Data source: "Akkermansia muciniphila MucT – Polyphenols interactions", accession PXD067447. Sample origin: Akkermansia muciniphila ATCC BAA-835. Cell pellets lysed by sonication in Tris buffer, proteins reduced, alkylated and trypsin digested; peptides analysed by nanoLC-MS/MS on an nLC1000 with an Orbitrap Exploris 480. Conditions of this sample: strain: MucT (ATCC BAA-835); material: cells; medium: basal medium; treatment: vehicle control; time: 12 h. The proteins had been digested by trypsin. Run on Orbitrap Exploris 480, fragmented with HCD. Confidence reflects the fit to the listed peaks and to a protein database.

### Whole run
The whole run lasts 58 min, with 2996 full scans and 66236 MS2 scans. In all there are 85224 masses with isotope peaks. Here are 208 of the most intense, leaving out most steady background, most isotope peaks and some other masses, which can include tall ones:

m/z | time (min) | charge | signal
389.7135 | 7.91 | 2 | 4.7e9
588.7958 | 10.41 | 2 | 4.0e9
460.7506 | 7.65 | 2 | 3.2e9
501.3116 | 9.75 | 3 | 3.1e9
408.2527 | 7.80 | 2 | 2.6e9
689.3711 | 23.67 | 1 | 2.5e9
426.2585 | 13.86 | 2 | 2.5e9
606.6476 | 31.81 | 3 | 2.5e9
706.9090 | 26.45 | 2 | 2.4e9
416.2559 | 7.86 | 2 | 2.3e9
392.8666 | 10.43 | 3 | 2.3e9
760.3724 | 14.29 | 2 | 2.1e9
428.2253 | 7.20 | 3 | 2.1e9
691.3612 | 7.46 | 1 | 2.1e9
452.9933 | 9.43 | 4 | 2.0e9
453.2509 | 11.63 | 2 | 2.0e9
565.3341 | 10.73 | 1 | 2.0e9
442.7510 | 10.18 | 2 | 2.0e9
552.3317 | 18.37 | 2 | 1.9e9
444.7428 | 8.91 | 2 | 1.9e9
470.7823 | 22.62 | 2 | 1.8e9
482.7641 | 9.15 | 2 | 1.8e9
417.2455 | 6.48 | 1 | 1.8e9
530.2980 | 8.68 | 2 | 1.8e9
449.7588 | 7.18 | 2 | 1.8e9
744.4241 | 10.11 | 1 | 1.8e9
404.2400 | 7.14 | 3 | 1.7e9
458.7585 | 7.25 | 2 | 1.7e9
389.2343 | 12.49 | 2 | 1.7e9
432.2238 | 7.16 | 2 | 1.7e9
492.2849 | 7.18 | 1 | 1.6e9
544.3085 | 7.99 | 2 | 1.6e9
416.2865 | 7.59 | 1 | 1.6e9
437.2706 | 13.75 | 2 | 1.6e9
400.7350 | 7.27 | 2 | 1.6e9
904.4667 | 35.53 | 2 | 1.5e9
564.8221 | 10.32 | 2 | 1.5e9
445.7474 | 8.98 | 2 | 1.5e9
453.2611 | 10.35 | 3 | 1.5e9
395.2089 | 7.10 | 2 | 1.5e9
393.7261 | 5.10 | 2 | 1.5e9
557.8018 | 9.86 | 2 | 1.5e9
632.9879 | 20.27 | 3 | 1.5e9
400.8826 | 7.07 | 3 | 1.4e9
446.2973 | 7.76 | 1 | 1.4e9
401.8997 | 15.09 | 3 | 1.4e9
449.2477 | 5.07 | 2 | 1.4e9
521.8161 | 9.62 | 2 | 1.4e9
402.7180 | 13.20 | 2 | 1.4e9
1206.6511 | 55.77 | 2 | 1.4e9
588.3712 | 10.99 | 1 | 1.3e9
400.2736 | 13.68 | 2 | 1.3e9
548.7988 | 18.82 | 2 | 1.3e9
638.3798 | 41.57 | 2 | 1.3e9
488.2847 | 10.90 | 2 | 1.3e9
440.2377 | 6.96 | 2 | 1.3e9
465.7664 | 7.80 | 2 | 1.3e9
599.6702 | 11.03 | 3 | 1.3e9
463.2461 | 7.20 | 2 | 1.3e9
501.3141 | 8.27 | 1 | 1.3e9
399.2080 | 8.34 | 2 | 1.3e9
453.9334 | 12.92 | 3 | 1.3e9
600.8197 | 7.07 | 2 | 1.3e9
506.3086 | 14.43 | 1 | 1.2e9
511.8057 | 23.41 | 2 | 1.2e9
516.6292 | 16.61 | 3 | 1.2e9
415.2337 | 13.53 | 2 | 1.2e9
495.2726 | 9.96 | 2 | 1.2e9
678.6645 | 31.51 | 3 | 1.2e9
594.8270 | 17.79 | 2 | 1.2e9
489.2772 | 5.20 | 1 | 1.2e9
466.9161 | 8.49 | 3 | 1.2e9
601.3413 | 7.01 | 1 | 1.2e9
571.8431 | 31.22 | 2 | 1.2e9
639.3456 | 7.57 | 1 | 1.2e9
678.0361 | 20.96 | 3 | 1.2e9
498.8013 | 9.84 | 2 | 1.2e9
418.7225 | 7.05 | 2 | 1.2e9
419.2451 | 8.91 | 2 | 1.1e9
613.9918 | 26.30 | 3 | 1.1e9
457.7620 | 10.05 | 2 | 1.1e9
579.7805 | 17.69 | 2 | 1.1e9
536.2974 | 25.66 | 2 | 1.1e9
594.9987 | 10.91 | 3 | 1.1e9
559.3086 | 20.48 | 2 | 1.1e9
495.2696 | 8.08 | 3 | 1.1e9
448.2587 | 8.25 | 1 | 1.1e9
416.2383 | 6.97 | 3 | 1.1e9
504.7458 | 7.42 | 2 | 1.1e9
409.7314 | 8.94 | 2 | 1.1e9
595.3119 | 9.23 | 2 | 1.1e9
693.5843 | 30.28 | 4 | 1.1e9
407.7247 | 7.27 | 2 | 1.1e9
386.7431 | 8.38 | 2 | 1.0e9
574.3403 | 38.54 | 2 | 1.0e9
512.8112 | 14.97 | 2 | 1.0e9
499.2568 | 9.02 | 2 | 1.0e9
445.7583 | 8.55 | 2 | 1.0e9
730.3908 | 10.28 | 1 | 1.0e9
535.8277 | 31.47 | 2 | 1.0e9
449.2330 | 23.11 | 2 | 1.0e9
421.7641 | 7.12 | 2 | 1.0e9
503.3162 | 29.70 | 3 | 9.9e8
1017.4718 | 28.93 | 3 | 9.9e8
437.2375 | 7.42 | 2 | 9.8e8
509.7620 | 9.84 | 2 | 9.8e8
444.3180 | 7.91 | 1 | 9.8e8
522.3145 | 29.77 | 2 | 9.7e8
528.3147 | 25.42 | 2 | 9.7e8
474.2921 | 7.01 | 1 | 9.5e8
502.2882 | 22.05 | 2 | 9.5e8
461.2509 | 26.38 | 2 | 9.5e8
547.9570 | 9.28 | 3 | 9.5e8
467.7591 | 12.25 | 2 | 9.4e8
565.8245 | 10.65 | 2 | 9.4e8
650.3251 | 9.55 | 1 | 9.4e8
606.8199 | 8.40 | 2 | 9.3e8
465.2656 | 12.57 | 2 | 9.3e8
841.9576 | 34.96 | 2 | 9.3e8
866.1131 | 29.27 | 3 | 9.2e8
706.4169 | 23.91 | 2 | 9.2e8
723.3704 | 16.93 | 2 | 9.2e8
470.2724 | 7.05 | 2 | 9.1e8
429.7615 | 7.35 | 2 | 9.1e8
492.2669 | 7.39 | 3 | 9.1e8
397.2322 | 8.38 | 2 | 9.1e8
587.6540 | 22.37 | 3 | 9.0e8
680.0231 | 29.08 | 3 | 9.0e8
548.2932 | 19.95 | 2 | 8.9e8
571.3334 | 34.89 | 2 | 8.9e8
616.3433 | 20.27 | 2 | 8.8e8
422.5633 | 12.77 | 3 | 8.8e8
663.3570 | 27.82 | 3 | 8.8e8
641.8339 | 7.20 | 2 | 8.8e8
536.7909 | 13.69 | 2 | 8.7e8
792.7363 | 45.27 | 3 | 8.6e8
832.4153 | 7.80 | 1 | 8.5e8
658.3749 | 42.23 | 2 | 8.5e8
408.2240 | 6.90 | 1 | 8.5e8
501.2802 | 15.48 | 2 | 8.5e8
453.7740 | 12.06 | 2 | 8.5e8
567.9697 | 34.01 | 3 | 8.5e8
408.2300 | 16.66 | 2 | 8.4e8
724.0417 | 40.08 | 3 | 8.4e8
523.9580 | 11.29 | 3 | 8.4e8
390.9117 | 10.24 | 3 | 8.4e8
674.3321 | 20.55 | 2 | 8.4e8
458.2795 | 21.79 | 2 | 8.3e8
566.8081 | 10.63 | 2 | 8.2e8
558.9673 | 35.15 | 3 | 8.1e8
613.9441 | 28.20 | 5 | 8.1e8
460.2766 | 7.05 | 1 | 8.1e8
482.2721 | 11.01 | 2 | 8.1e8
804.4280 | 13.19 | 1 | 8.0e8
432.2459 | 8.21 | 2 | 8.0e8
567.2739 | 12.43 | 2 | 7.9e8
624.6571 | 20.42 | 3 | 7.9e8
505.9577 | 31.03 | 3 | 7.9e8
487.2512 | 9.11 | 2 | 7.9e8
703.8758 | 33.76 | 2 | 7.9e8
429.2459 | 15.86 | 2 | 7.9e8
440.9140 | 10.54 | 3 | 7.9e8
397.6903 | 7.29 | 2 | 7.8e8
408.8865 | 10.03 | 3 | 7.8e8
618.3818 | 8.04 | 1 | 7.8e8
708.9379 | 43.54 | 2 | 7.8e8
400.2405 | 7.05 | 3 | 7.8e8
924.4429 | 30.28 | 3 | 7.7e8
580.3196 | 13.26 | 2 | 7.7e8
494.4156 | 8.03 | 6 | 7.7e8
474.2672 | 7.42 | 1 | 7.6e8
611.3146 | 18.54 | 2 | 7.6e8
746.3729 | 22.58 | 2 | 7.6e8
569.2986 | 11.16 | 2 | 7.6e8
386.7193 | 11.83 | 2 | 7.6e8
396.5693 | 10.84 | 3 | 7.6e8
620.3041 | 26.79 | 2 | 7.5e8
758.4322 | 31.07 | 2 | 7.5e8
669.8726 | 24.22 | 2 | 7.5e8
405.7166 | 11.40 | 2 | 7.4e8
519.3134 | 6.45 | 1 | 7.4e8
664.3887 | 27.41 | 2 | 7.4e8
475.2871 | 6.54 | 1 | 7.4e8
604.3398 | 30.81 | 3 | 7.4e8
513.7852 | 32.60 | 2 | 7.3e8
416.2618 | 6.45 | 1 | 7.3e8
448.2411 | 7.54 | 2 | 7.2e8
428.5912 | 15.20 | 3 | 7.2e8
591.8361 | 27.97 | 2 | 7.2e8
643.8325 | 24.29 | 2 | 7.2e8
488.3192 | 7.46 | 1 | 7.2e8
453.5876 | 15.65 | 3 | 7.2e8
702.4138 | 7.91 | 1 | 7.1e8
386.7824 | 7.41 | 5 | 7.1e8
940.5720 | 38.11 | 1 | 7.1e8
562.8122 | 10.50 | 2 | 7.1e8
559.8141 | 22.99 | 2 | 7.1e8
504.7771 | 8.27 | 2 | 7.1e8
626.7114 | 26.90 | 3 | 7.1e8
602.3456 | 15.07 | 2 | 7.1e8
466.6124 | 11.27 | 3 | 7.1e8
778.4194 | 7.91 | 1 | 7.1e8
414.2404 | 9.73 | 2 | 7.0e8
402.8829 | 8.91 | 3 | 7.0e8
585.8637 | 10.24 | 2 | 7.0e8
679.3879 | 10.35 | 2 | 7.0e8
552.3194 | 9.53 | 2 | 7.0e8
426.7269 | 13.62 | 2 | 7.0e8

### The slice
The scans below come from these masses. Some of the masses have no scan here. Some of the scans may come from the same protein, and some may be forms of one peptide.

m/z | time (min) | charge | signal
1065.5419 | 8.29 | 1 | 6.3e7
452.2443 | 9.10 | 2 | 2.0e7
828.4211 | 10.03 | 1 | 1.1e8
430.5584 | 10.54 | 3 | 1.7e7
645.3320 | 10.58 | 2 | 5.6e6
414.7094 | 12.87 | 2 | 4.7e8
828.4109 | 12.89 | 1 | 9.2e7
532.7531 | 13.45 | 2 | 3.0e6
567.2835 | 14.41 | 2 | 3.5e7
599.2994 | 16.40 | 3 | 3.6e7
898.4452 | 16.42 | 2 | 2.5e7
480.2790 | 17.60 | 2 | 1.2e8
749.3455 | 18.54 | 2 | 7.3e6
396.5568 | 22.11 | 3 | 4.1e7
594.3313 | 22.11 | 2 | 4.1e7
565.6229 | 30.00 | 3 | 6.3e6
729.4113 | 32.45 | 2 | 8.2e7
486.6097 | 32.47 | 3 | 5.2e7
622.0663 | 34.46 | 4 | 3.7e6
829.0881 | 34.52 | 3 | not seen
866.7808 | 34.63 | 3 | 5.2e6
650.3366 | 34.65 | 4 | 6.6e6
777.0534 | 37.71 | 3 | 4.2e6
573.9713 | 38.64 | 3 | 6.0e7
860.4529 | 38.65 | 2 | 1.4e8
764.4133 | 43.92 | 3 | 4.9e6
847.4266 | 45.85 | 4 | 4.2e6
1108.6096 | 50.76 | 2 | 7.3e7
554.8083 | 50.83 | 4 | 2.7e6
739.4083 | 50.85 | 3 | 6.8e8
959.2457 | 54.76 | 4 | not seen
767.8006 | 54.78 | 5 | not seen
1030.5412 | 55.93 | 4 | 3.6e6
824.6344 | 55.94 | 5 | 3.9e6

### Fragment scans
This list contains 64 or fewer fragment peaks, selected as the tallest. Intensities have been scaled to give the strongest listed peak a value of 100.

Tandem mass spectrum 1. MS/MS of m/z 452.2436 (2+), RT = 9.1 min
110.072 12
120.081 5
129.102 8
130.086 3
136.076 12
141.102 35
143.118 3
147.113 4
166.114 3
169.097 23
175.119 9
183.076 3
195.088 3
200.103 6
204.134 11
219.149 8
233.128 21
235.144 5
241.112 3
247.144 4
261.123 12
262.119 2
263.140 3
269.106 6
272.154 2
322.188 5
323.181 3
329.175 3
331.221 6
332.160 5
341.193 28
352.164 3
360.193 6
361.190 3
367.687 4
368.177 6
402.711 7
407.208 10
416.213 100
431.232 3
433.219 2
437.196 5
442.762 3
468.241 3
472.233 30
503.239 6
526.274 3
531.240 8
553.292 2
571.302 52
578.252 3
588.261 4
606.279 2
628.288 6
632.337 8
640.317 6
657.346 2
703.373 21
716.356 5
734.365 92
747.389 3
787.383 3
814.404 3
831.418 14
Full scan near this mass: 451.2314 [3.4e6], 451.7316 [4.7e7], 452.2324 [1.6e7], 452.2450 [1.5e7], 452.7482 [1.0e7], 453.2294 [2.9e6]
Ion assignments:
y(1) +R: 175.119
y(2) +R: 331.221
y(4)++ +PD: 272.154
y(5) +N: 657.346
y(5)++: 329.175
y(6)++ +F: 402.711
b(2) +VF: 247.144
b(3) +N: 361.190
y(4)-NH3: 526.274
y(5)-NH3: 640.317
y(6)-NH3: 787.383
a(2): 219.149
immonium F: 120.081
Best match: VFNPDRR - probable

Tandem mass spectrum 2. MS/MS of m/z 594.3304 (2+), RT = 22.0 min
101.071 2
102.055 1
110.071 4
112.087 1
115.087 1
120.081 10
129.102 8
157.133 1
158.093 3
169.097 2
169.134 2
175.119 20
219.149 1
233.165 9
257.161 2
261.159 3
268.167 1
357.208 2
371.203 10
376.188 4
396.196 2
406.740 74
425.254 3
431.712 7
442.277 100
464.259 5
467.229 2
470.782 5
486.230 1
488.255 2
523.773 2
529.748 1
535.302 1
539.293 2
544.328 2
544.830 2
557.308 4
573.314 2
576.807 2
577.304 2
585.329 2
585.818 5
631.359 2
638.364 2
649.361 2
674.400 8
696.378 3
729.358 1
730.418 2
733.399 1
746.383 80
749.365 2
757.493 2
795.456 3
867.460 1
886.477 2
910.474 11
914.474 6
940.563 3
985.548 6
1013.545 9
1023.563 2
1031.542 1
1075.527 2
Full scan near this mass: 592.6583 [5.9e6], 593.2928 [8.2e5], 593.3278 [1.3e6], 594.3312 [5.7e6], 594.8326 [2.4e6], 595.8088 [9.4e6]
Ion assignments:
y(1) +R: 175.119
y(4) +PAV: 442.277
y(5) +D: 557.308
y(6)++ +R: 357.208
y(7)++ +V: 406.740
y(8)++ +D: 464.259
b(2) +FL: 261.159
b(3) +D: 376.188
b(5) +VR: 631.359
b(6) +D: 746.383
b(8) +PA: 914.474
b(9) +V: 1013.545
y(1)-NH3: 158.093
y(2)-NH3: 257.161
y(4)-NH3: 425.254
y(5)-H2O: 539.293
y(6)-NH3: 696.378
y(7)-NH3: 795.456
y(8)-NH3: 910.474
y(9)-NH3: 1023.563
b(6)-NH3: 729.358
a(2): 233.165
a(8): 886.477
a(9): 985.548
prec-H2O++: 585.329
prec-NH3++: 585.818
internal PA: 169.097
internal PAV: 268.167
internal DVR: 371.203
internal DVRD: 486.230
immonium R-NH3: 112.087
immonium F: 120.081
Best match: FLDVRDPAVR - confident

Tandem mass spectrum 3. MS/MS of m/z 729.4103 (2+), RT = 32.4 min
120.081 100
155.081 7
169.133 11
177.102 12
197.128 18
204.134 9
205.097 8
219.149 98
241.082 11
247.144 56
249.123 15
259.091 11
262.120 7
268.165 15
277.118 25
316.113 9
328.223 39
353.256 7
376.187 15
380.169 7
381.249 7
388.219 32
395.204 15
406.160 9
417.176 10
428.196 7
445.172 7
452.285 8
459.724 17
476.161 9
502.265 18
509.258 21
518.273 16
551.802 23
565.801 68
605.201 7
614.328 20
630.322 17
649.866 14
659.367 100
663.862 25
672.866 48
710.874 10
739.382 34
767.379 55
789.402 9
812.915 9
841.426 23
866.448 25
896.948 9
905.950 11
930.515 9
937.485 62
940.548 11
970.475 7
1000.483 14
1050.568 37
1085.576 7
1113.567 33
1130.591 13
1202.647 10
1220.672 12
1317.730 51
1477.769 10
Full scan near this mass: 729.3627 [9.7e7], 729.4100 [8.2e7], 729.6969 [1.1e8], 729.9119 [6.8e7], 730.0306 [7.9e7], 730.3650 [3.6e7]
Ion assignments:
y(3) +PVI: 328.223
y(8): 940.548
y(10) +FD: 1202.647
b(4): 518.273
b(6) +RD: 789.402
b(6)++: 395.204
b(7)++ +E: 459.724
b(8)++ +V: 509.258
b(9) +I: 1130.591
b(9)++: 565.801
b(10)++ +P: 614.328
b(11)++ +V: 663.862
b(8)-NH3: 1000.483
b(9)-NH3: 1113.567
immonium F: 120.081
Best match: VRFDRDEVIPVI - confident
Probable co-eluting peptide: VFEEGFGCPGLIAVHQNPSGK/3 at m/z 729.36, with y(2) 204.134, b(2) 247.144, b(3) 376.187, y(4) 388.219, y(5) 502.265, y(6) 630.322, y(7) 767.379, y(8) 866.448, y(9) 937.485, y(10) 1050.568, y(12) 1220.672, y(13) 1317.730, y(15) 1477.769

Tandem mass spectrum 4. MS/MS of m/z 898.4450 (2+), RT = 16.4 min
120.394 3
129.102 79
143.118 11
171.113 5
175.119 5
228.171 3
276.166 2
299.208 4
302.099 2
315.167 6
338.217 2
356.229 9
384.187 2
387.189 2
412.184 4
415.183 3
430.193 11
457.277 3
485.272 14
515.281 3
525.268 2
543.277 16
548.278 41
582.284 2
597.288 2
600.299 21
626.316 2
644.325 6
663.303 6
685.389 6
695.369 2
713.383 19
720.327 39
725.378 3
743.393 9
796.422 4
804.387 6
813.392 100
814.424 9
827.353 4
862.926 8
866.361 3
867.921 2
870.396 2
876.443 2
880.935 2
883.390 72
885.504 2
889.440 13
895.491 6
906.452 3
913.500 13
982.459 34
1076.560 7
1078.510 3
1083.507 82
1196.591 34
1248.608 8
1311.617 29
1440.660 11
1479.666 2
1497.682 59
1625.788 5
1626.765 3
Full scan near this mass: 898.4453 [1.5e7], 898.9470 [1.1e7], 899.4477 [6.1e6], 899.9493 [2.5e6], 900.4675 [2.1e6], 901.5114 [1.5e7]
Ion assignments:
y(1) +R: 175.119
y(2) +T: 276.166
y(5) +GSQ: 548.278
y(6) +D: 663.303
y(7) +G: 720.327
y(8) +Y: 883.390
y(9) +V: 982.459
y(10) +T: 1083.507
y(11) +I: 1196.591
y(12) +D: 1311.617
y(13) +E: 1440.660
y(14) +G: 1497.682
y(15) +K: 1625.788
y(15)++: 813.392
y(16)++ +V: 862.926
b(2) +AV: 171.113
b(3) +K: 299.208
b(4) +G: 356.229
b(5) +E: 485.272
b(6) +D: 600.299
b(7) +I: 713.383
b(8) +T: 814.424
b(9) +V: 913.500
b(10) +Y: 1076.560
b(12) +GD: 1248.608
y(8)-NH3: 866.361
y(14)-H2O: 1479.666
y(15)-H2O++: 804.387
b(4)-H2O: 338.217
b(6)-H2O: 582.284
b(7)-H2O: 695.369
b(8)-H2O: 796.422
b(9)-H2O: 895.491
a(2): 143.118
a(5): 457.277
a(7): 685.389
a(9): 885.504
prec-H2O++: 889.440
internal VK: 228.171
internal GED: 302.099
internal KGE: 315.167
internal GEDI: 415.183
internal KGED: 430.193
Best match: AVKGEDITVYGDGSQTR - confident

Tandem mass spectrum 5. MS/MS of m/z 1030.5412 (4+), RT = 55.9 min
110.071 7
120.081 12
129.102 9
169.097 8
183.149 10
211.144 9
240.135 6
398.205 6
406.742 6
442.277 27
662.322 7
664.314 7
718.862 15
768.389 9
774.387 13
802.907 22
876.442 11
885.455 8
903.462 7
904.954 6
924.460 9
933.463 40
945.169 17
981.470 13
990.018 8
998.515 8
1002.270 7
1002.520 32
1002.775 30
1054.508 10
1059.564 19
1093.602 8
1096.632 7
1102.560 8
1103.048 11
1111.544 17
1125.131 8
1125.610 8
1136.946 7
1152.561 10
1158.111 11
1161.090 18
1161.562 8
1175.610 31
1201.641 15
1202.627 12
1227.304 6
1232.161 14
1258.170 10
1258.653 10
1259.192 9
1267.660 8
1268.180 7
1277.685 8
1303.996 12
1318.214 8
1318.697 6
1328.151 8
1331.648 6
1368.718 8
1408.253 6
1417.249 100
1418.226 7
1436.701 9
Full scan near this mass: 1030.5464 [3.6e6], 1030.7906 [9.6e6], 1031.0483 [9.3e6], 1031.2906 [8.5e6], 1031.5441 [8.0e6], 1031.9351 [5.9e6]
Ion assignments:
y(4): 442.277
y(7)++ +VRD: 406.742
y(20)++: 1158.111
y(21)++ +S: 1201.641
y(22)++ +L: 1258.170
y(29)+++: 1093.602
y(35)++++: 1002.270
b(2) +IP: 211.144
b(14)++: 802.907
y(23)-NH3++: 1318.214
y(25)-NH3++: 1418.226
a(2): 183.149
immonium H: 110.071
immonium F: 120.081
Best match: IPAEDWEALLESLHLSPSSLGLQMWKFLDVRDPAVR - possible

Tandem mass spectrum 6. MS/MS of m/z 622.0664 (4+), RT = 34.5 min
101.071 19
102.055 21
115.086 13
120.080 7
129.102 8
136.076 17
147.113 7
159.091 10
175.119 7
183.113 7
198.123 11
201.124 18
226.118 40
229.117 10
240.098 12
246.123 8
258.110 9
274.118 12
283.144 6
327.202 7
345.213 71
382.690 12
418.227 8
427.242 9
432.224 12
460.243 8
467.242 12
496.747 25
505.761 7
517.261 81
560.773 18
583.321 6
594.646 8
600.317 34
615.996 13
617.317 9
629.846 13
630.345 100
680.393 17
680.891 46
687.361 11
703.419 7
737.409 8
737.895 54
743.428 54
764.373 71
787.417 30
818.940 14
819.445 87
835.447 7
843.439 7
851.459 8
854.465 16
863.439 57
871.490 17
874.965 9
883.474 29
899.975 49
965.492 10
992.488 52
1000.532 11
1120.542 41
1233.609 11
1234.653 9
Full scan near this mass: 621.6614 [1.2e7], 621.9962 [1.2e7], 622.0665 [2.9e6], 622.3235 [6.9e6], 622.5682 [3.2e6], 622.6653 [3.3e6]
Ion assignments:
y(1) +R: 175.119
y(11)++: 629.846
y(12)++ +D: 687.361
y(14)++ +VT: 787.417
y(16)++ +PQ: 899.975
y(16)+++: 600.317
b(2) +EV: 229.117
a(1): 102.055
a(2): 201.124
immonium Q: 101.071
immonium F: 120.080
immonium W: 159.091
Best match: EVSWGQPQVTDASHLVVFCARR - probable
Probable co-eluting peptide: YFRPAEVEQLLGDPTK/3 at m/z 621.66, with y(1) 147.113, y(3) 345.213, y(4) 460.243, b(3) 467.242, y(5) 517.261, y(6) 630.345, y(7) 743.428, b(6) 764.373, b(7) 863.439, y(8) 871.490, b(8) 992.488, y(9) 1000.532, b(9) 1120.542

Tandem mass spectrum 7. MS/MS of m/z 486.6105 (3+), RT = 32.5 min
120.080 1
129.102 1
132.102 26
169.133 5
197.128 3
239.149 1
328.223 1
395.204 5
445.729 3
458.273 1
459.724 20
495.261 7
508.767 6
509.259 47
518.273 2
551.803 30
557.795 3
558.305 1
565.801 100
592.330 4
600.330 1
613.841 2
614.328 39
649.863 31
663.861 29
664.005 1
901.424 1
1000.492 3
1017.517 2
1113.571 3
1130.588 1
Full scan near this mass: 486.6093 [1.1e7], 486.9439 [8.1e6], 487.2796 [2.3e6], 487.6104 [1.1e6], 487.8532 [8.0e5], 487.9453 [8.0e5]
Same neutral mass as scan 3, in a different charge state and at about the same time. Recurring here: that scan's b(6)++, b(7)++, b(8)++, b(9), b(9)++, b(10)++, b(11)++ and y(3).
Ion assignments:
y(1) +I: 132.102
y(3) +PV: 328.223
b(4): 518.273
b(6)++ +RD: 395.204
b(7)++ +E: 459.724
b(8) +V: 1017.517
b(8)++: 509.259
b(9) +I: 1130.588
b(9)++: 565.801
b(10)++ +P: 614.328
b(11)++ +V: 663.861
b(2)-NH3: 239.149
b(2)-NH3++: 120.080
b(8)-NH3: 1000.492
b(9)-NH3: 1113.571
internal PV-CO: 169.133
internal PV: 197.128
Best match: VRFDRDEVIPVI - confident

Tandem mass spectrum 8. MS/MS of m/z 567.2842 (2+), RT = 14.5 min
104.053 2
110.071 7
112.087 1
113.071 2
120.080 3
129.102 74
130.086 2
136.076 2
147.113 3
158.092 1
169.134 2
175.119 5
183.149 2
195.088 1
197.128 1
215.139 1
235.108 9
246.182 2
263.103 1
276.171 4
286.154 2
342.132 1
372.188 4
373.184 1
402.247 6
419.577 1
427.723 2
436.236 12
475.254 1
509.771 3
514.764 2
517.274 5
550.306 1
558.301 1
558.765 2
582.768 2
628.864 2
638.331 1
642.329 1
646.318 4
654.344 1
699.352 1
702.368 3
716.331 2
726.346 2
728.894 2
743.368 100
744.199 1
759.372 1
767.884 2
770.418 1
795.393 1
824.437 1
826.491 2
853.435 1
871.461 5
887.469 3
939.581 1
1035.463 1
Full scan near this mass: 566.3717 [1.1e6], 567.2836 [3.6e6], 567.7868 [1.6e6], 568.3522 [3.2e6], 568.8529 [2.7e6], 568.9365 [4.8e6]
Ion assignments:
y(1) +R: 175.119
y(3) +VQ: 402.247
y(4) +D: 517.274
y(5) +E: 646.318
y(6) +P: 743.368
y(6)++: 372.188
y(7) +K: 871.461
y(7)++: 436.236
y(8)++ +F: 509.771
b(2) +DF: 263.103
y(1)-NH3: 158.092
y(2)-NH3: 286.154
y(6)-NH3: 726.346
y(7)-NH3++: 427.723
b(3)-H2O: 373.184
a(2): 235.108
prec-NH3++: 558.765
internal FK: 276.171
internal PED: 342.132
immonium R-NH3: 112.087
immonium F: 120.080
Best match: DFKPEDVQR - confident

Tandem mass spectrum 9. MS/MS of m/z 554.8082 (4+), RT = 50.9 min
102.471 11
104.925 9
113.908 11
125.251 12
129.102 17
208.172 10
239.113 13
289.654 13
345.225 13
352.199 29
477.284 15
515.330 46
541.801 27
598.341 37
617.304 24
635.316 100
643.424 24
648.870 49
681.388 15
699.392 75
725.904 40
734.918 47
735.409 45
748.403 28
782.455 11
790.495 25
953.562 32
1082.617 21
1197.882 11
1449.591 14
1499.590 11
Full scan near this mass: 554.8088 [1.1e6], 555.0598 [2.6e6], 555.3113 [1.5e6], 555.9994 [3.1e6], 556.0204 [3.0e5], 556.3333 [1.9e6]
Ion assignments:
y(3) +LGR: 345.225
y(5) +GI: 515.330
y(6) +K: 643.424
y(7) +F: 790.495
y(8) +Y: 953.562
y(8)++: 477.284
y(9) +E: 1082.617
y(9)++: 541.801
y(10)++ +L: 598.341
y(11)++ +T: 648.870
y(12)++ +T: 699.392
y(13)++ +A: 734.918
b(2) +HT: 239.113
b(3) +L: 352.199
b(5)++ +PE: 289.654
b(6) +G: 635.316
b(7) +L: 748.403
y(13)-H2O++: 725.904
y(14)-H2O++: 782.455
b(6)-H2O: 617.304
Best match: HTLPEGLATTLEYFKGILGR - confident

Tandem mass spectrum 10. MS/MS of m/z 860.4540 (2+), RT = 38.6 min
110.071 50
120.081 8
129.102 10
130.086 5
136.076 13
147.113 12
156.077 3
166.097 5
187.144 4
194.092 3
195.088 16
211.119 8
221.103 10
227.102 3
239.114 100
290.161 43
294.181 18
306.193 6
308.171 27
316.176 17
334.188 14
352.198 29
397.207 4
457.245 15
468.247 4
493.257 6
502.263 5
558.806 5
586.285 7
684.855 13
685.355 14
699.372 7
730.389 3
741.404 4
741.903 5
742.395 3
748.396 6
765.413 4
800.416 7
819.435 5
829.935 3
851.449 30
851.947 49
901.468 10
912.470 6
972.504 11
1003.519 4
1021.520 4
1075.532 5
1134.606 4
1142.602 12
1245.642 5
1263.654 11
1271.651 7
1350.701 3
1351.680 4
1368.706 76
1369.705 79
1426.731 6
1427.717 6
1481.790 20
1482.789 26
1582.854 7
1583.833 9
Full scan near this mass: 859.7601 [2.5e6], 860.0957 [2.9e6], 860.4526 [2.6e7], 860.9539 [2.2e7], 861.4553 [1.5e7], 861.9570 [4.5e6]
Against scan 9, the neutral mass is about 496.31 Da lighter. The peaks in common include that scan's b(2), b(3) and b(7). Moved by the same mass: scan 9's y(6) to 147.113 (y(1) here), y(7) to 294.181 (y(2) here), y(8) to 457.245 (y(3) here).
Ion assignments:
y(1) +K: 147.113
y(2) +F: 294.181
y(3) +Y: 457.245
y(4) +E: 586.285
y(5) +L: 699.372
y(6) +T: 800.416
y(7) +T: 901.468
y(8) +A: 972.504
y(10) +GL: 1142.602
y(11) +E: 1271.651
y(12) +P: 1368.706
y(12)++: 684.855
y(13) +L: 1481.790
y(13)++: 741.404
b(2) +HT: 239.114
b(3) +L: 352.198
b(7): 748.396
b(8) +A: 819.435
b(10) +TT: 1021.520
b(11) +L: 1134.606
b(12) +E: 1263.654
b(13) +Y: 1426.731
y(1)-H2O: 129.102
y(1)-NH3: 130.086
y(12)-H2O: 1350.701
y(12)-NH3: 1351.680
b(2)-H2O: 221.103
b(3)-H2O: 334.188
b(7)-H2O: 730.389
b(10)-H2O: 1003.519
b(10)-H2O++: 502.263
b(11)-H2O++: 558.806
b(12)-H2O: 1245.642
a(2): 211.119
prec-H2O++: 851.449
prec-NH3++: 851.947
internal PE: 227.102
internal LPEG: 397.207
internal PEGLA: 468.247
immonium H: 110.071
immonium F: 120.081
immonium Y: 136.076
y(12)++ isotope: 685.355
y(13)++ isotope: 741.903
y(12) isotope: 1369.705
y(13) isotope: 1482.789
Best match: HTLPEGLATTLEYFK - confident

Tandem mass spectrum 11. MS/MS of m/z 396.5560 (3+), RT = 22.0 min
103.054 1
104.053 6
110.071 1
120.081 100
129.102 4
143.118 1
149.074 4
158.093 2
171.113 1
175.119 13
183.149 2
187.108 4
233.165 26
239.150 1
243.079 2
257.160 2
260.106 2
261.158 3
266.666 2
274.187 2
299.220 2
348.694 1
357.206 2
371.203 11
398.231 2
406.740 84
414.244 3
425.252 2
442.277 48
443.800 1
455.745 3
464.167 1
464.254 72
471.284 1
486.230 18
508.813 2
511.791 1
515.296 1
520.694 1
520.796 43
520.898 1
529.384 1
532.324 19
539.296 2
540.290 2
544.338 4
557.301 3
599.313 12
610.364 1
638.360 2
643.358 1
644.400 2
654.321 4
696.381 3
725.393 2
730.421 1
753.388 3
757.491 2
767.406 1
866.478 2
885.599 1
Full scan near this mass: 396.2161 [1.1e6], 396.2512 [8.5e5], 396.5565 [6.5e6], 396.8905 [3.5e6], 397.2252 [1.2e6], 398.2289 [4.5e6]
Same neutral mass as scan 2, in a different charge state and at about the same time. Recurring here: that scan's b(2), y(1), y(4), y(5), y(6)++, y(7)++ and y(8)++.
Ion assignments:
y(1) +R: 175.119
y(2) +V: 274.187
y(4) +PA: 442.277
y(5) +D: 557.301
y(6)++ +R: 357.206
y(7)++ +V: 406.740
y(8)++ +D: 464.254
y(9)++ +L: 520.796
b(2) +FL: 261.158
y(1)-NH3: 158.093
y(2)-NH3: 257.160
y(4)-NH3: 425.252
y(5)-H2O: 539.296
y(6)-NH3: 696.381
y(6)-NH3++: 348.694
y(7)-NH3++: 398.231
y(8)-NH3++: 455.745
y(9)-H2O++: 511.791
a(2): 233.165
internal AV-CO: 143.118
internal AV: 171.113
internal DVR: 371.203
internal DVRD: 486.230
immonium F: 120.081
Best match: FLDVRDPAVR - confident

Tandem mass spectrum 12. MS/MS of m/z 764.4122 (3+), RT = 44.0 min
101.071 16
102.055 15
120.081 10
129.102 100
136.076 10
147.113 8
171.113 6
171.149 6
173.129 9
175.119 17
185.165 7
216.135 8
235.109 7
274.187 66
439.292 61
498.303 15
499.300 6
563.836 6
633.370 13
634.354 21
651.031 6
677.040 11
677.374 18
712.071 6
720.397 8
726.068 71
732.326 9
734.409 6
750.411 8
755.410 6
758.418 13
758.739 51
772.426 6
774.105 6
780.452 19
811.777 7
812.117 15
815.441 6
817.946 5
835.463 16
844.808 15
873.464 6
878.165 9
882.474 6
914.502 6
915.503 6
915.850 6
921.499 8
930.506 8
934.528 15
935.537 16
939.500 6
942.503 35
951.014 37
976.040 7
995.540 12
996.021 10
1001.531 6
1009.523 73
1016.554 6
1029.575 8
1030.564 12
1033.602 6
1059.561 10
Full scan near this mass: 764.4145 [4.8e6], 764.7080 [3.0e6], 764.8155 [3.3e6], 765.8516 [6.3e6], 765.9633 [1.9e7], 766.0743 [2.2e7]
Ion assignments:
y(1) +R: 175.119
y(2) +V: 274.187
y(12)++: 780.452
y(15)++ +PED: 951.014
y(16)+++ +K: 677.040
y(17)+++ +F: 726.068
b(6): 732.326
b(16)++: 1009.523
y(8)-H2O++: 498.303
y(15)-NH3++: 942.503
a(2): 235.109
prec-NH3+++: 758.739
immonium Q: 101.071
immonium E: 102.055
immonium F: 120.081
immonium Y: 136.076
y(16)+++ isotope: 677.374
Best match: DFKPEDVQRYLERIVEVR - possible

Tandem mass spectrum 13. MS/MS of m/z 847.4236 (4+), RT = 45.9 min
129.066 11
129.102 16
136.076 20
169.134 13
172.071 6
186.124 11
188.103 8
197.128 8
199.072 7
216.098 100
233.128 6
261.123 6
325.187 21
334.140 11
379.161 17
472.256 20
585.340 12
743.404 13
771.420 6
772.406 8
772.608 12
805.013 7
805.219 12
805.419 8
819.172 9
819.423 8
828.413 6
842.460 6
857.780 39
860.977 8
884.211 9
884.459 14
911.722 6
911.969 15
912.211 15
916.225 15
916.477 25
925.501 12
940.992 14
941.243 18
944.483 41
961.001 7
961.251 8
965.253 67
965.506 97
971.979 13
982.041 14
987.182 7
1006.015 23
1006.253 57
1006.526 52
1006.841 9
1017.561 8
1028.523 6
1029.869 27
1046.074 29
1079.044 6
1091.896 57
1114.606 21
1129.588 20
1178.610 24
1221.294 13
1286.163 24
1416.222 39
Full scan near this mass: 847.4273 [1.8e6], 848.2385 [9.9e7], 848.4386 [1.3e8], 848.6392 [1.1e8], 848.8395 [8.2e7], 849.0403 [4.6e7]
Ion assignments:
y(14)++: 828.413
y(17)++ +CAL: 971.979
y(18)++ +L: 1028.523
y(19)++ +T: 1079.044
y(16)-NH3++: 911.969
immonium Y: 136.076
Best match: ILHLENSPYYTLCALALGYRNEEADKYAR - possible

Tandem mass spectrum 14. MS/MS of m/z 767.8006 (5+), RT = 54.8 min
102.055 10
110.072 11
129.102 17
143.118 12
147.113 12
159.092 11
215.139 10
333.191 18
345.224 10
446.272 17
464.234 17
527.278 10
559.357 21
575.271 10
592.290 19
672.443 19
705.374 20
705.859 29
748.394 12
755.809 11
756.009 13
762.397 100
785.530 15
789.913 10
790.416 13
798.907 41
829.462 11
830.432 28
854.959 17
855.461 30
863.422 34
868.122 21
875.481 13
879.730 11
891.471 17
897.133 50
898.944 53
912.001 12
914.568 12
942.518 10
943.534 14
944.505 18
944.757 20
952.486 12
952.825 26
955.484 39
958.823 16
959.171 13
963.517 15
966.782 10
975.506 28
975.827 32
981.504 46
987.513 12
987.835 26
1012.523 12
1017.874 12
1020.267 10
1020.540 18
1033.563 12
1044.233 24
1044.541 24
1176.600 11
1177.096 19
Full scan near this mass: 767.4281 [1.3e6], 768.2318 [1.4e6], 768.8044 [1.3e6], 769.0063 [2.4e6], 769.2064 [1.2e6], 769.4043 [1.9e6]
Ion assignments:
y(1) +K: 147.113
y(2) +W: 333.191
y(3) +M: 464.234
y(4) +Q: 592.290
y(5) +L: 705.374
y(6) +G: 762.397
y(7) +L: 875.481
y(17)++: 963.517
b(12)++: 705.859
b(13)++ +W: 798.907
b(14)++ +E: 863.422
b(15)++ +A: 898.944
b(16)++ +L: 955.484
b(20)++: 1176.600
b(21)+++ +H: 830.432
b(22)+++ +L: 868.122
b(23)+++ +S: 897.133
b(26)+++ +PSS: 987.513
y(1)-H2O: 129.102
y(4)-NH3: 575.271
y(8)-H2O: 944.505
y(14)-H2O++: 789.913
y(14)-NH3++: 790.416
immonium E: 102.055
immonium H: 110.072
immonium W: 159.092
b(20)++ isotope: 1177.096
Best match: VFNPDRRIPAEDWEALLESLHLSPSSLGLQMWK - confident
Probable co-eluting peptide: RQLAMKPGWEGLQTLLQNISKTQNNAELLLTGLR/5 at m/z 767.83, with y(3) 345.224, y(4) 446.272, y(5) 559.357, y(6) 672.443, y(7) 785.530, y(8) 914.568

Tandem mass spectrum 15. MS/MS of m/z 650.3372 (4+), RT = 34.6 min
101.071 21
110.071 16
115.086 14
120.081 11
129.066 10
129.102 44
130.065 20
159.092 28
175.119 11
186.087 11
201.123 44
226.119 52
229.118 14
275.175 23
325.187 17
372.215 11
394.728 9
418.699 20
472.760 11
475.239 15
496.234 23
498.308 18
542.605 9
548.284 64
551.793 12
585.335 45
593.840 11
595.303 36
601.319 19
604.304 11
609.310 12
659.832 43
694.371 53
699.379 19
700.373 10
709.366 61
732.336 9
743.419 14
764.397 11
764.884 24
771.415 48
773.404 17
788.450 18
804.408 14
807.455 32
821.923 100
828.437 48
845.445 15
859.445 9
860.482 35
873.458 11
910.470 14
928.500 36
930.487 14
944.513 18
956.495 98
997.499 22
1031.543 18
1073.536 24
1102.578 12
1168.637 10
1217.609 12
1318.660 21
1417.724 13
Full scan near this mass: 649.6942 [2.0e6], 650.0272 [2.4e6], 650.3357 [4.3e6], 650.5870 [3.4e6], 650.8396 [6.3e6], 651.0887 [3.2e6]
Ion assignments:
y(1) +R: 175.119
y(4) +FCA: 496.234
y(5) +V: 595.303
y(6) +V: 694.371
y(7) +L: 807.455
y(8) +H: 944.513
y(8)++: 472.760
y(9) +S: 1031.543
y(10) +A: 1102.578
y(10)++: 551.793
y(11) +D: 1217.609
y(11)++: 609.310
y(12) +T: 1318.660
y(12)++: 659.832
y(13) +V: 1417.724
y(13)++: 709.366
y(14)++ +Q: 773.404
y(15)++ +P: 821.923
y(15)+++: 548.284
b(4): 498.308
b(5) +S: 585.335
b(6) +W: 771.415
b(7) +G: 828.437
b(8) +Q: 956.495
y(14)-H2O++: 764.397
y(14)-NH3++: 764.884
a(6): 743.419
a(8): 928.500
internal GQ: 186.087
internal VT: 201.123
internal QP: 226.119
internal EV: 229.118
internal PQV: 325.187
immonium Q: 101.071
immonium H: 110.071
immonium F: 120.081
immonium W: 159.092
Best match: LREVSWGQPQVTDASHLVVFCAR - confident

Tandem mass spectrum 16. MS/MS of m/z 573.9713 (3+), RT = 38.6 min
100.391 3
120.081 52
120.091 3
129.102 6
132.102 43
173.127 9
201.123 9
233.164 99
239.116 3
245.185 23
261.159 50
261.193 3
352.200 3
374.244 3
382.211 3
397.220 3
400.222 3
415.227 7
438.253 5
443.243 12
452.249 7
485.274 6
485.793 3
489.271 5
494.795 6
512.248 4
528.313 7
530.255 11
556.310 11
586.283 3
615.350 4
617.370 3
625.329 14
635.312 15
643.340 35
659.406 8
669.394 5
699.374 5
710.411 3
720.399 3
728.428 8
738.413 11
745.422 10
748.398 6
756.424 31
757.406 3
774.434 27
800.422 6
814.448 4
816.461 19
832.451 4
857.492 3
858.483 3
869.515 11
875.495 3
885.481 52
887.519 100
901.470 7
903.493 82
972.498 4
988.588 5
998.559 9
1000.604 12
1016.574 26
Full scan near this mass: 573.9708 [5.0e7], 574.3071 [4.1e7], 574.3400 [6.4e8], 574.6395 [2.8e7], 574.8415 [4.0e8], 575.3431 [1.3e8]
The same neutral mass as scan 10, in a different charge state and at about the same time. The peaks in common include that scan's b(2), b(3), b(7), y(4), y(5), y(6), y(7) and y(8).
Ion assignments:
y(4): 586.283
y(5) +L: 699.374
y(6) +T: 800.422
y(7) +T: 901.470
y(8) +A: 972.498
b(2) +HT: 239.116
b(3) +L: 352.200
b(6) +PEG: 635.312
b(7) +L: 748.398
y(1)-H2O: 129.102
immonium F: 120.081
Best match: HTLPEGLATTLEYFK - probable
Probable co-eluting peptide: FLLDKGAASLL/2 at m/z 574.34, with y(1) 132.102, y(2) 245.185, b(2) 261.159, b(3) 374.244, b(4) 489.271, b(5) 617.370, y(8) 774.434, b(8) 816.461, y(9) 887.519, b(9) 903.493, y(10) 1000.604

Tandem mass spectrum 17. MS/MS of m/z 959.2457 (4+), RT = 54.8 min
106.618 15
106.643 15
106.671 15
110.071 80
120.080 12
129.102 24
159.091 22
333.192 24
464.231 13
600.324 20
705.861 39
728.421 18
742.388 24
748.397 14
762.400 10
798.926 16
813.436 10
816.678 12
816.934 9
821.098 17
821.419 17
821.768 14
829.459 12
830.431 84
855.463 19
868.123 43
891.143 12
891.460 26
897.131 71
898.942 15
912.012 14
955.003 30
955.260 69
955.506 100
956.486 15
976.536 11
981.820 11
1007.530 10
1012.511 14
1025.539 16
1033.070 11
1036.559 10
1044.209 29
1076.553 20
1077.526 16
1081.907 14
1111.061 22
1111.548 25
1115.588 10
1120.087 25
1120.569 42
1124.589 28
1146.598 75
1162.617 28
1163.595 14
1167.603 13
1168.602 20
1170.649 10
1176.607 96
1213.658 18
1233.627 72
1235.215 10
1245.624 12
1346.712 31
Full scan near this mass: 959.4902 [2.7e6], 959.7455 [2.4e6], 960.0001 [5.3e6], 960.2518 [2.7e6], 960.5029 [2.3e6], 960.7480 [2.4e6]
Ion assignments: nothing assigned
Best match: no peptide assigned

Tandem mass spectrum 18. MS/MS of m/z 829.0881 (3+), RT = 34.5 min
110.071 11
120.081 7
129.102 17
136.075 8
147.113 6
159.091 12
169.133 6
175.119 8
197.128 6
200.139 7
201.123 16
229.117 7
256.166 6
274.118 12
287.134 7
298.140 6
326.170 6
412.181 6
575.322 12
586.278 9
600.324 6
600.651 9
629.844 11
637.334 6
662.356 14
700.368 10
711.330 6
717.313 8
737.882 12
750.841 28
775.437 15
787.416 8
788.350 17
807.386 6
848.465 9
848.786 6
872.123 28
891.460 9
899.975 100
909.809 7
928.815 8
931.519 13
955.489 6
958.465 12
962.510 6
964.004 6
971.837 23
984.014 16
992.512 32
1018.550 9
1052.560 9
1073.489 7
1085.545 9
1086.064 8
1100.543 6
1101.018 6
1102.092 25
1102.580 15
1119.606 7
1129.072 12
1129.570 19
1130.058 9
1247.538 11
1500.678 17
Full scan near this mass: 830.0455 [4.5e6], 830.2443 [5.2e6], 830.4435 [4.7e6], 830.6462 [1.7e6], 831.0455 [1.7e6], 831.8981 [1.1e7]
The same neutral mass as scan 6, in a different charge state and at about the same time. Shared peaks include scan 6's b(2), y(1), y(11)++, y(14)++ and y(16)++.
Ion assignments:
y(1) +R: 175.119
y(11)++: 629.844
y(13)++ +TD: 737.882
y(14)++ +V: 787.416
y(16)++ +PQ: 899.975
y(17)++ +Q: 964.004
y(18)++ +G: 992.512
y(19)++ +W: 1085.545
y(20)++ +S: 1129.072
b(2) +EV: 229.117
y(16)-NH3++: 891.460
y(17)-NH3++: 955.489
b(3)-H2O: 298.140
a(2): 201.123
immonium H: 110.071
immonium F: 120.081
immonium W: 159.091
y(20)++ isotope: 1129.570
Best match: EVSWGQPQVTDASHLVVFCARR - probable

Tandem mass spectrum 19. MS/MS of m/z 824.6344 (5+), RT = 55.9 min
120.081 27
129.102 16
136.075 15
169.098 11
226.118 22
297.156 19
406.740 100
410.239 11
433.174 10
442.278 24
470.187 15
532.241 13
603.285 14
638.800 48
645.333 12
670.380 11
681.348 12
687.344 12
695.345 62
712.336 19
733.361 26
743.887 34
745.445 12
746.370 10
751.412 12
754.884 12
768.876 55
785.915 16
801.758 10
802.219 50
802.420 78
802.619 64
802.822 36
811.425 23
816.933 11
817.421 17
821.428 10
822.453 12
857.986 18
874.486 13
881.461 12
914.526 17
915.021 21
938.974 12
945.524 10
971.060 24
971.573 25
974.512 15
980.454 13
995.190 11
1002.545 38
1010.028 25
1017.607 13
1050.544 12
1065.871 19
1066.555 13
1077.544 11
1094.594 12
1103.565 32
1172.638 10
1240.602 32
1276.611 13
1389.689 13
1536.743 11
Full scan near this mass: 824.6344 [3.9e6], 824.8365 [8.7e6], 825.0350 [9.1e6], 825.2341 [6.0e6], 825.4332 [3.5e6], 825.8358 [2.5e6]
Ion assignments:
y(4): 442.278
y(7)++ +VRD: 406.740
y(12)++: 751.412
y(13)++ +M: 816.933
b(6): 712.336
immonium F: 120.081
Best match: IPAEDWEALLESLHLSPSSLGLQMWKFLDVRDPAVR - possible

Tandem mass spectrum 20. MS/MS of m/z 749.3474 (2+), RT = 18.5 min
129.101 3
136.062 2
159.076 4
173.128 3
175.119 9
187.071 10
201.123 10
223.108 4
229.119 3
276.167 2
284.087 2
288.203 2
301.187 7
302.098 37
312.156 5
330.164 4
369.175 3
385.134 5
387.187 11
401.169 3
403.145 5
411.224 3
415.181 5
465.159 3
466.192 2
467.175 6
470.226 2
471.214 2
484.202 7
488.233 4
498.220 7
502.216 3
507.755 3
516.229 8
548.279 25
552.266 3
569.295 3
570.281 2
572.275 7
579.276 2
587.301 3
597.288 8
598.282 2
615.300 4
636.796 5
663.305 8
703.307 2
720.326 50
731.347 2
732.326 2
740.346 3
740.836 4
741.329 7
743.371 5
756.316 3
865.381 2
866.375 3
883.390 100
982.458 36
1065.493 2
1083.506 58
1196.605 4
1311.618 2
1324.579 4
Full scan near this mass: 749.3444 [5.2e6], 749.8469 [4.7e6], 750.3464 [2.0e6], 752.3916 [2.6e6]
Against scan 4, the neutral mass is about 298.20 Da lighter. Shared peaks include scan 4's y(2), y(5), y(6), y(7), y(8), y(9), y(10) and y(12). Shifted by that mass: that scan's b(5) to 187.071 (b(2) here), b(6) to 302.098 (b(3) here), b(7) to 415.181 (b(4) here), b(8) to 516.229 (b(5) here), b(9) to 615.300 (b(6) here).
Ion assignments:
y(1) +R: 175.119
y(2) +T: 276.167
y(5) +GSQ: 548.279
y(6) +D: 663.305
y(7) +G: 720.326
y(8) +Y: 883.390
y(9) +V: 982.458
y(10) +T: 1083.506
y(12) +DI: 1311.618
b(2) +GE: 187.071
b(3) +D: 302.098
b(4) +I: 415.181
b(5) +T: 516.229
b(6) +V: 615.300
y(7)-NH3: 703.307
y(8)-H2O: 865.381
y(10)-H2O: 1065.493
b(3)-H2O: 284.087
b(5)-H2O: 498.220
b(6)-H2O: 597.288
a(2): 159.076
a(4): 387.187
a(5): 488.233
a(6): 587.301
prec-NH3++: 740.836
internal TV-CO: 173.128
internal TV: 201.123
internal DI: 229.119
internal DIT-H2O: 312.156
internal DIT: 330.164
Best match: GEDITVYGDGSQTR - confident

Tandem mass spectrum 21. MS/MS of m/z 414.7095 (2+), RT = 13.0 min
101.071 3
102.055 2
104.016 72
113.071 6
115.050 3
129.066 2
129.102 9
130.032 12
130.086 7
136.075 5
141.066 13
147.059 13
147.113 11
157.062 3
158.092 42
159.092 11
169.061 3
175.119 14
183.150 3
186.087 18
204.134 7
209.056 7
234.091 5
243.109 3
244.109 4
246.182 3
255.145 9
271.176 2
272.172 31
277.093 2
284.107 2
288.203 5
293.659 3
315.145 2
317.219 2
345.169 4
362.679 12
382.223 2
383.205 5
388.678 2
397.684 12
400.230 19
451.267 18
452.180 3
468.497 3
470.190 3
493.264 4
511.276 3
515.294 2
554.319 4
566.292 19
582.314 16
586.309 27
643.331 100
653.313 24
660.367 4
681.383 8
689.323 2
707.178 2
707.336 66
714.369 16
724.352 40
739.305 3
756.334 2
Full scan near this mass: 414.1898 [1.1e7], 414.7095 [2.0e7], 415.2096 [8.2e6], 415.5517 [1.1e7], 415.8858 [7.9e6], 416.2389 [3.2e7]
Ion assignments:
y(1) +R: 175.119
y(2) +P: 272.172
y(3) +Q: 400.230
y(4) +W: 586.309
y(4)++: 293.659
y(5) +G: 643.331
y(6) +A: 714.369
b(2) +NA: 186.087
b(3) +G: 243.109
y(2)-NH3: 255.145
y(3)-H2O: 382.223
y(3)-NH3: 383.205
b(2)-NH3: 169.061
a(2): 158.092
internal AGW: 315.145
immonium Q: 101.071
immonium W: 159.092
Best match: NAGWQPR - confident

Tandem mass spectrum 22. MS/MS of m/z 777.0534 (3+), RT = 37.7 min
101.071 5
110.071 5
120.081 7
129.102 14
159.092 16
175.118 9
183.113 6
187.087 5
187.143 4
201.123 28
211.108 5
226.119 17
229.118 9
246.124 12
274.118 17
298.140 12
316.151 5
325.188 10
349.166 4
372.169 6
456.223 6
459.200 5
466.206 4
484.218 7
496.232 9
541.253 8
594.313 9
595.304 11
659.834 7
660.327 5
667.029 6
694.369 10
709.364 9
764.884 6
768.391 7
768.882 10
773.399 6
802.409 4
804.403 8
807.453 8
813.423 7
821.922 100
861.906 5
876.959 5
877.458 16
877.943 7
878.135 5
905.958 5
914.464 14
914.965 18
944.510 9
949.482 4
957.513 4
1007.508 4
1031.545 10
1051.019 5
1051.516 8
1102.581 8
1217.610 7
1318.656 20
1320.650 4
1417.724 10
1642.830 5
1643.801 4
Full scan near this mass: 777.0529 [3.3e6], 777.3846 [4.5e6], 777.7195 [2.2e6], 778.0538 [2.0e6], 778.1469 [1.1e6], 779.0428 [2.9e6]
Relative to scan 6, this peptide measures about 156.10 Da lighter. The peaks in common include scan 6's b(2) and y(1). Shifted by that mass, divided by the ion's charge: that scan's y(14)++ to 709.364 (y(13)++ here), y(16)++ to 821.922 (y(15)++ here).
Ion assignments:
y(1) +R: 175.118
y(3) +CA: 349.166
y(4) +F: 496.232
y(5) +V: 595.304
y(6) +V: 694.369
y(7) +L: 807.453
y(8) +H: 944.510
y(9) +S: 1031.545
y(10) +A: 1102.581
y(11) +D: 1217.610
y(12) +T: 1318.656
y(12)++: 659.834
y(13) +V: 1417.724
y(13)++: 709.364
y(14)++ +Q: 773.399
y(15) +P: 1642.830
y(15)++: 821.922
y(17)++ +GQ: 914.464
y(18)++ +W: 1007.508
y(19)++ +S: 1051.019
b(2) +EV: 229.118
b(3) +S: 316.151
y(14)-NH3++: 764.884
y(17)-NH3++: 905.958
b(2)-H2O: 211.108
b(3)-H2O: 298.140
b(4)-H2O: 484.218
a(2): 201.123
internal QP: 226.119
internal SW-CO: 246.124
internal SW: 274.118
internal PQV: 325.188
internal WGQ: 372.169
internal SWGQ: 459.200
immonium Q: 101.071
immonium H: 110.071
immonium F: 120.081
immonium W: 159.092
y(17)++ isotope: 914.965
y(19)++ isotope: 1051.516
Best match: EVSWGQPQVTDASHLVVFCAR - confident

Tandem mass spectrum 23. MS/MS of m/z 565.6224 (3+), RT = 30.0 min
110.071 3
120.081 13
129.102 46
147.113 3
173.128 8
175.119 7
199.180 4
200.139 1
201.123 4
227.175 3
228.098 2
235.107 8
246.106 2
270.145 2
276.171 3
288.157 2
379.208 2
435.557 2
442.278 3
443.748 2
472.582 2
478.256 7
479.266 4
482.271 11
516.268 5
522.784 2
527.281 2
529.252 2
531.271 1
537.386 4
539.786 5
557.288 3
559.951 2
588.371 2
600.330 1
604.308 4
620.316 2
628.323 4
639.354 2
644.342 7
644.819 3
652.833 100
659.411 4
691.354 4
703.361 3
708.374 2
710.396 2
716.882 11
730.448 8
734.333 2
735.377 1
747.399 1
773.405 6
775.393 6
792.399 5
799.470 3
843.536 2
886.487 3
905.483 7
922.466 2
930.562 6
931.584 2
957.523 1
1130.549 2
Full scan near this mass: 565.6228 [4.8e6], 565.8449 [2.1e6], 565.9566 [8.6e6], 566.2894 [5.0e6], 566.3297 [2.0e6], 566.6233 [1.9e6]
Relative to scan 8, this peptide measures about 561.29 Da heavier. Shared peaks include that scan's y(1). Moved by the same mass, divided by the ion's charge: scan 8's y(6)++ to 652.833 (y(10)++ here), y(7)++ to 716.882 (y(11)++ here).
Ion assignments:
y(1) +R: 175.119
y(7)++: 482.271
y(8)++ +D: 539.786
y(9)++ +E: 604.308
y(10)++ +P: 652.833
y(10)+++: 435.557
y(11)++ +K: 716.882
y(11)+++: 478.256
y(12)+++ +F: 527.281
y(8)-NH3++: 531.271
y(11)-NH3++: 708.374
a(2): 235.107
prec-NH3+++: 559.951
internal FK: 276.171
immonium F: 120.081
Best match: DFKPEDVQRYLER - confident
Probable co-eluting peptide: SLSIAAASVLAK/2 at m/z 565.84, with y(1) 147.113, b(2) 201.123, b(3) 288.157, y(6) 588.371, y(7) 659.411, y(8) 730.448, y(10) 930.562

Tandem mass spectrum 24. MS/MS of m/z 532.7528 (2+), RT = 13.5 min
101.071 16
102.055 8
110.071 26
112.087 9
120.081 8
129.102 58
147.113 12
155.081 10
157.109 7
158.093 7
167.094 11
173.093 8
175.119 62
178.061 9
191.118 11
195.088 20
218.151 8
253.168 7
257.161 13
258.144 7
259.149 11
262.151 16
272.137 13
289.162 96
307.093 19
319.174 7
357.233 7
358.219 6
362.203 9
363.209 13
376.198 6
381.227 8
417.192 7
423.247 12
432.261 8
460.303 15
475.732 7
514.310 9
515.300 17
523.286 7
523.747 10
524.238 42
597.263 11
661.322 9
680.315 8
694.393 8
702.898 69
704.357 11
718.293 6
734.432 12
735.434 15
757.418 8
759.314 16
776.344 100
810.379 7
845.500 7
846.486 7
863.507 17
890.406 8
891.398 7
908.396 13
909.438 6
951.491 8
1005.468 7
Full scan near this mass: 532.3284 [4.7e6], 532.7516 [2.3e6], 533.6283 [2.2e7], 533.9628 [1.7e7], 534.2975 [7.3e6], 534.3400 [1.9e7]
Ion assignments:
y(1) +R: 175.119
y(2) +N: 289.162
y(7): 908.396
b(3) +RME: 417.192
b(5) +ML: 661.322
b(6) +D: 776.344
y(1)-H2O: 157.109
y(1)-NH3: 158.093
y(2)-NH3: 272.137
b(6)-NH3: 759.314
prec-H2O++: 523.747
prec-NH3++: 524.238
immonium E: 102.055
immonium R-NH3: 112.087
Best match: RMEMLDNR - confident

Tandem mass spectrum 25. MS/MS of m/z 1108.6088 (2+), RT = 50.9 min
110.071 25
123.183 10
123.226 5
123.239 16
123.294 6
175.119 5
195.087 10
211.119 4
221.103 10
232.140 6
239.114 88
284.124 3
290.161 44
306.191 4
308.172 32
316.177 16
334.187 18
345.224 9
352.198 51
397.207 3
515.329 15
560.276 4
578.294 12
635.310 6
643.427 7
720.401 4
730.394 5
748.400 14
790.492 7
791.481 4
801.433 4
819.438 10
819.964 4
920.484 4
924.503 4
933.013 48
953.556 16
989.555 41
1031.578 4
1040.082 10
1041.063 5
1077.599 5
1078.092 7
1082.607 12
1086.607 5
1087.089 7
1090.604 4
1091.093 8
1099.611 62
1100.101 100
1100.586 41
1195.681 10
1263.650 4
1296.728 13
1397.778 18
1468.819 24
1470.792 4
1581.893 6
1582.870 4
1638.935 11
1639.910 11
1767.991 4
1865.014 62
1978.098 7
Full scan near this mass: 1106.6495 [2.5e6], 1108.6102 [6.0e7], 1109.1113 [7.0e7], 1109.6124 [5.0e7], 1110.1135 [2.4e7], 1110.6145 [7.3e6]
Same neutral mass as scan 9, in a different charge state and at about the same time. Shared peaks include scan 9's b(6), b(7), y(3), y(5), y(6), y(7), y(8) and y(9).
Ion assignments:
y(1) +R: 175.119
y(2) +G: 232.140
y(3) +L: 345.224
y(5) +GI: 515.329
y(6) +K: 643.427
y(7) +F: 790.492
y(8) +Y: 953.556
y(9) +E: 1082.607
y(10) +L: 1195.681
y(11) +T: 1296.728
y(12) +T: 1397.778
y(13) +A: 1468.819
y(14) +L: 1581.893
y(15) +G: 1638.935
y(15)++: 819.964
y(17) +PE: 1865.014
y(17)++: 933.013
y(18) +L: 1978.098
y(18)++: 989.555
y(19)++ +T: 1040.082
b(2) +HT: 239.114
b(3) +L: 352.198
b(5) +PE: 578.294
b(6) +G: 635.310
b(7) +L: 748.400
b(8) +A: 819.438
b(9) +T: 920.484
b(12) +TLE: 1263.650
y(17)-NH3++: 924.503
b(2)-H2O: 221.103
b(3)-H2O: 334.187
b(5)-H2O: 560.276
b(7)-H2O: 730.394
b(8)-H2O: 801.433
a(2): 211.119
a(7): 720.401
prec-H2O++: 1099.611
prec-NH3++: 1100.101
internal PEG: 284.124
internal LPEG: 397.207
immonium H: 110.071
Best match: HTLPEGLATTLEYFKGILGR - confident

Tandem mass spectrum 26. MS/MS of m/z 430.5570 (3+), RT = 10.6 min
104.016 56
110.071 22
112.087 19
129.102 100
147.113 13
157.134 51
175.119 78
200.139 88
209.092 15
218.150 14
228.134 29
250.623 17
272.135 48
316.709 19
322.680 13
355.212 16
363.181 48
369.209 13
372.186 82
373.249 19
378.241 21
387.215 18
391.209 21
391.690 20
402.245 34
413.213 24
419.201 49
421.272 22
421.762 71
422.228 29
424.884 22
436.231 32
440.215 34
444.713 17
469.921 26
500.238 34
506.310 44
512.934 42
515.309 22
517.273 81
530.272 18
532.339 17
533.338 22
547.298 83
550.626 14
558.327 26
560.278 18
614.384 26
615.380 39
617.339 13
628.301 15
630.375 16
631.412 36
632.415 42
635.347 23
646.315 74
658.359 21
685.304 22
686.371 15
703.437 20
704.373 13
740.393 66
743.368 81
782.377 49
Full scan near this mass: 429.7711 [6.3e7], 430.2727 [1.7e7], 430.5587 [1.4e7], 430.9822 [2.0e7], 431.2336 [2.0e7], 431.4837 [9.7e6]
Relative to scan 8, the neutral mass is about 156.10 Da heavier. Shared peaks include scan 8's y(1), y(3), y(4), y(5), y(6), y(6)++ and y(7)++. Shifted by that mass: that scan's b(2) to 419.201 (b(3) here).
Ion assignments:
y(1) +R: 175.119
y(3) +VQ: 402.245
y(4) +D: 517.273
y(5) +E: 646.315
y(6) +P: 743.368
y(6)++: 372.186
y(7)++ +K: 436.231
b(2) +RD: 272.135
b(3) +F: 419.201
b(4) +K: 547.298
b(5)++ +P: 322.680
b(7)++ +ED: 444.713
y(4)-NH3++: 250.623
y(5)-H2O: 628.301
y(6)-H2O++: 363.181
b(4)-NH3: 530.272
a(3): 391.209
prec-NH3+++: 424.884
immonium R-NH3: 112.087
Best match: RDFKPEDVQR - confident

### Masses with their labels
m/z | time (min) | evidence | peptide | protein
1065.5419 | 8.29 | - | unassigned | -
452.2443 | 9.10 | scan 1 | VFNPDRR | Nitroreductase (B2UKY9)
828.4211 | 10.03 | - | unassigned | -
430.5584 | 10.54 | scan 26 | RDFKPEDVQR | Nitroreductase (B2UKY9)
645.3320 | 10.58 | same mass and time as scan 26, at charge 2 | RDFKPEDVQR | Nitroreductase (B2UKY9)
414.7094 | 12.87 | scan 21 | NAGWQPR | NAD-dependent epimerase/dehydratase (B2UL87)
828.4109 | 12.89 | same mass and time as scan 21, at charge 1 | NAGWQPR | NAD-dependent epimerase/dehydratase (B2UL87)
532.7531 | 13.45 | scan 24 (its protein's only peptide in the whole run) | RMEMLDNR | Uncharacterized protein (B2UQT8) (rests on one peptide)
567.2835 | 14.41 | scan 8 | DFKPEDVQR | Nitroreductase (B2UKY9)
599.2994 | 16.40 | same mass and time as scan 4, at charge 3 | AVKGEDITVYGDGSQTR | NAD-dependent epimerase/dehydratase (B2UL87)
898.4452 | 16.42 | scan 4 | AVKGEDITVYGDGSQTR | NAD-dependent epimerase/dehydratase (B2UL87)
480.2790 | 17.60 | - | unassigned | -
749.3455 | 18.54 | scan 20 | GEDITVYGDGSQTR | NAD-dependent epimerase/dehydratase (B2UL87)
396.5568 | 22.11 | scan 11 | FLDVRDPAVR | Nitroreductase (B2UKY9)
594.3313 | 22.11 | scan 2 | FLDVRDPAVR | Nitroreductase (B2UKY9)
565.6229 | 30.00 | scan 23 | DFKPEDVQRYLER | Nitroreductase (B2UKY9)
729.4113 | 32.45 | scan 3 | VRFDRDEVIPVI | Nitroreductase (B2UKY9)
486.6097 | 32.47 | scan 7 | VRFDRDEVIPVI | Nitroreductase (B2UKY9)
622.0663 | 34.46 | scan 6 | EVSWGQPQVTDASHLVVFCARR | Nitroreductase (B2UKY9)
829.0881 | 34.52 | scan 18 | EVSWGQPQVTDASHLVVFCARR | Nitroreductase (B2UKY9)
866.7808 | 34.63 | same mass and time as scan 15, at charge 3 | LREVSWGQPQVTDASHLVVFCAR | Nitroreductase (B2UKY9)
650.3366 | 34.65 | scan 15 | LREVSWGQPQVTDASHLVVFCAR | Nitroreductase (B2UKY9)
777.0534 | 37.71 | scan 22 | EVSWGQPQVTDASHLVVFCAR | Nitroreductase (B2UKY9)
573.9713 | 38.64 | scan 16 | HTLPEGLATTLEYFK | NAD-dependent epimerase/dehydratase (B2UL87)
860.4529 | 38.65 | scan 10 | HTLPEGLATTLEYFK | NAD-dependent epimerase/dehydratase (B2UL87)
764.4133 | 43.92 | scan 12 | DFKPEDVQRYLERIVEVR (uncertain) | Nitroreductase (B2UKY9), if the peptide is right
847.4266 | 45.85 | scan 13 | ILHLENSPYYTLCALALGYRNEEADKYAR (uncertain) | Nitroreductase (B2UKY9), if the peptide is right
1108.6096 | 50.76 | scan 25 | HTLPEGLATTLEYFKGILGR | NAD-dependent epimerase/dehydratase (B2UL87)
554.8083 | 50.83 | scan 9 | HTLPEGLATTLEYFKGILGR | NAD-dependent epimerase/dehydratase (B2UL87)
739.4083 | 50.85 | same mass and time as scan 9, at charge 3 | HTLPEGLATTLEYFKGILGR | NAD-dependent epimerase/dehydratase (B2UL87)
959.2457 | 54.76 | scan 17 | unassigned | -
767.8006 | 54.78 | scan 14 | VFNPDRRIPAEDWEALLESLHLSPSSLGLQMWK | Nitroreductase (B2UKY9)
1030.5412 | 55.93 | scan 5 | IPAEDWEALLESLHLSPSSLGLQMWKFLDVRDPAVR (uncertain) | Nitroreductase (B2UKY9), if the peptide is right
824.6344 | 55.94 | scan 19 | IPAEDWEALLESLHLSPSSLGLQMWKFLDVRDPAVR (uncertain) | Nitroreductase (B2UKY9), if the peptide is right

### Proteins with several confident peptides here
- Scans 1, 2, 3, 6, 7, 8, 11, 14, 15, 18, 22, 23 and 26: 10 peptides of Nitroreductase (Amuc_1440, B2UKY9). These scans cover residues 20-62, 65-101 and 204-215 of its 215 residues. Scans 5, 12, 13 and 19 may belong here too.
- Scans 4, 9, 10, 16, 20, 21 and 25: 5 peptides of NAD-dependent epimerase/dehydratase (Amuc_0029, B2UL87). These scans cover residues 192-208 and 282-308 of its 308 residues.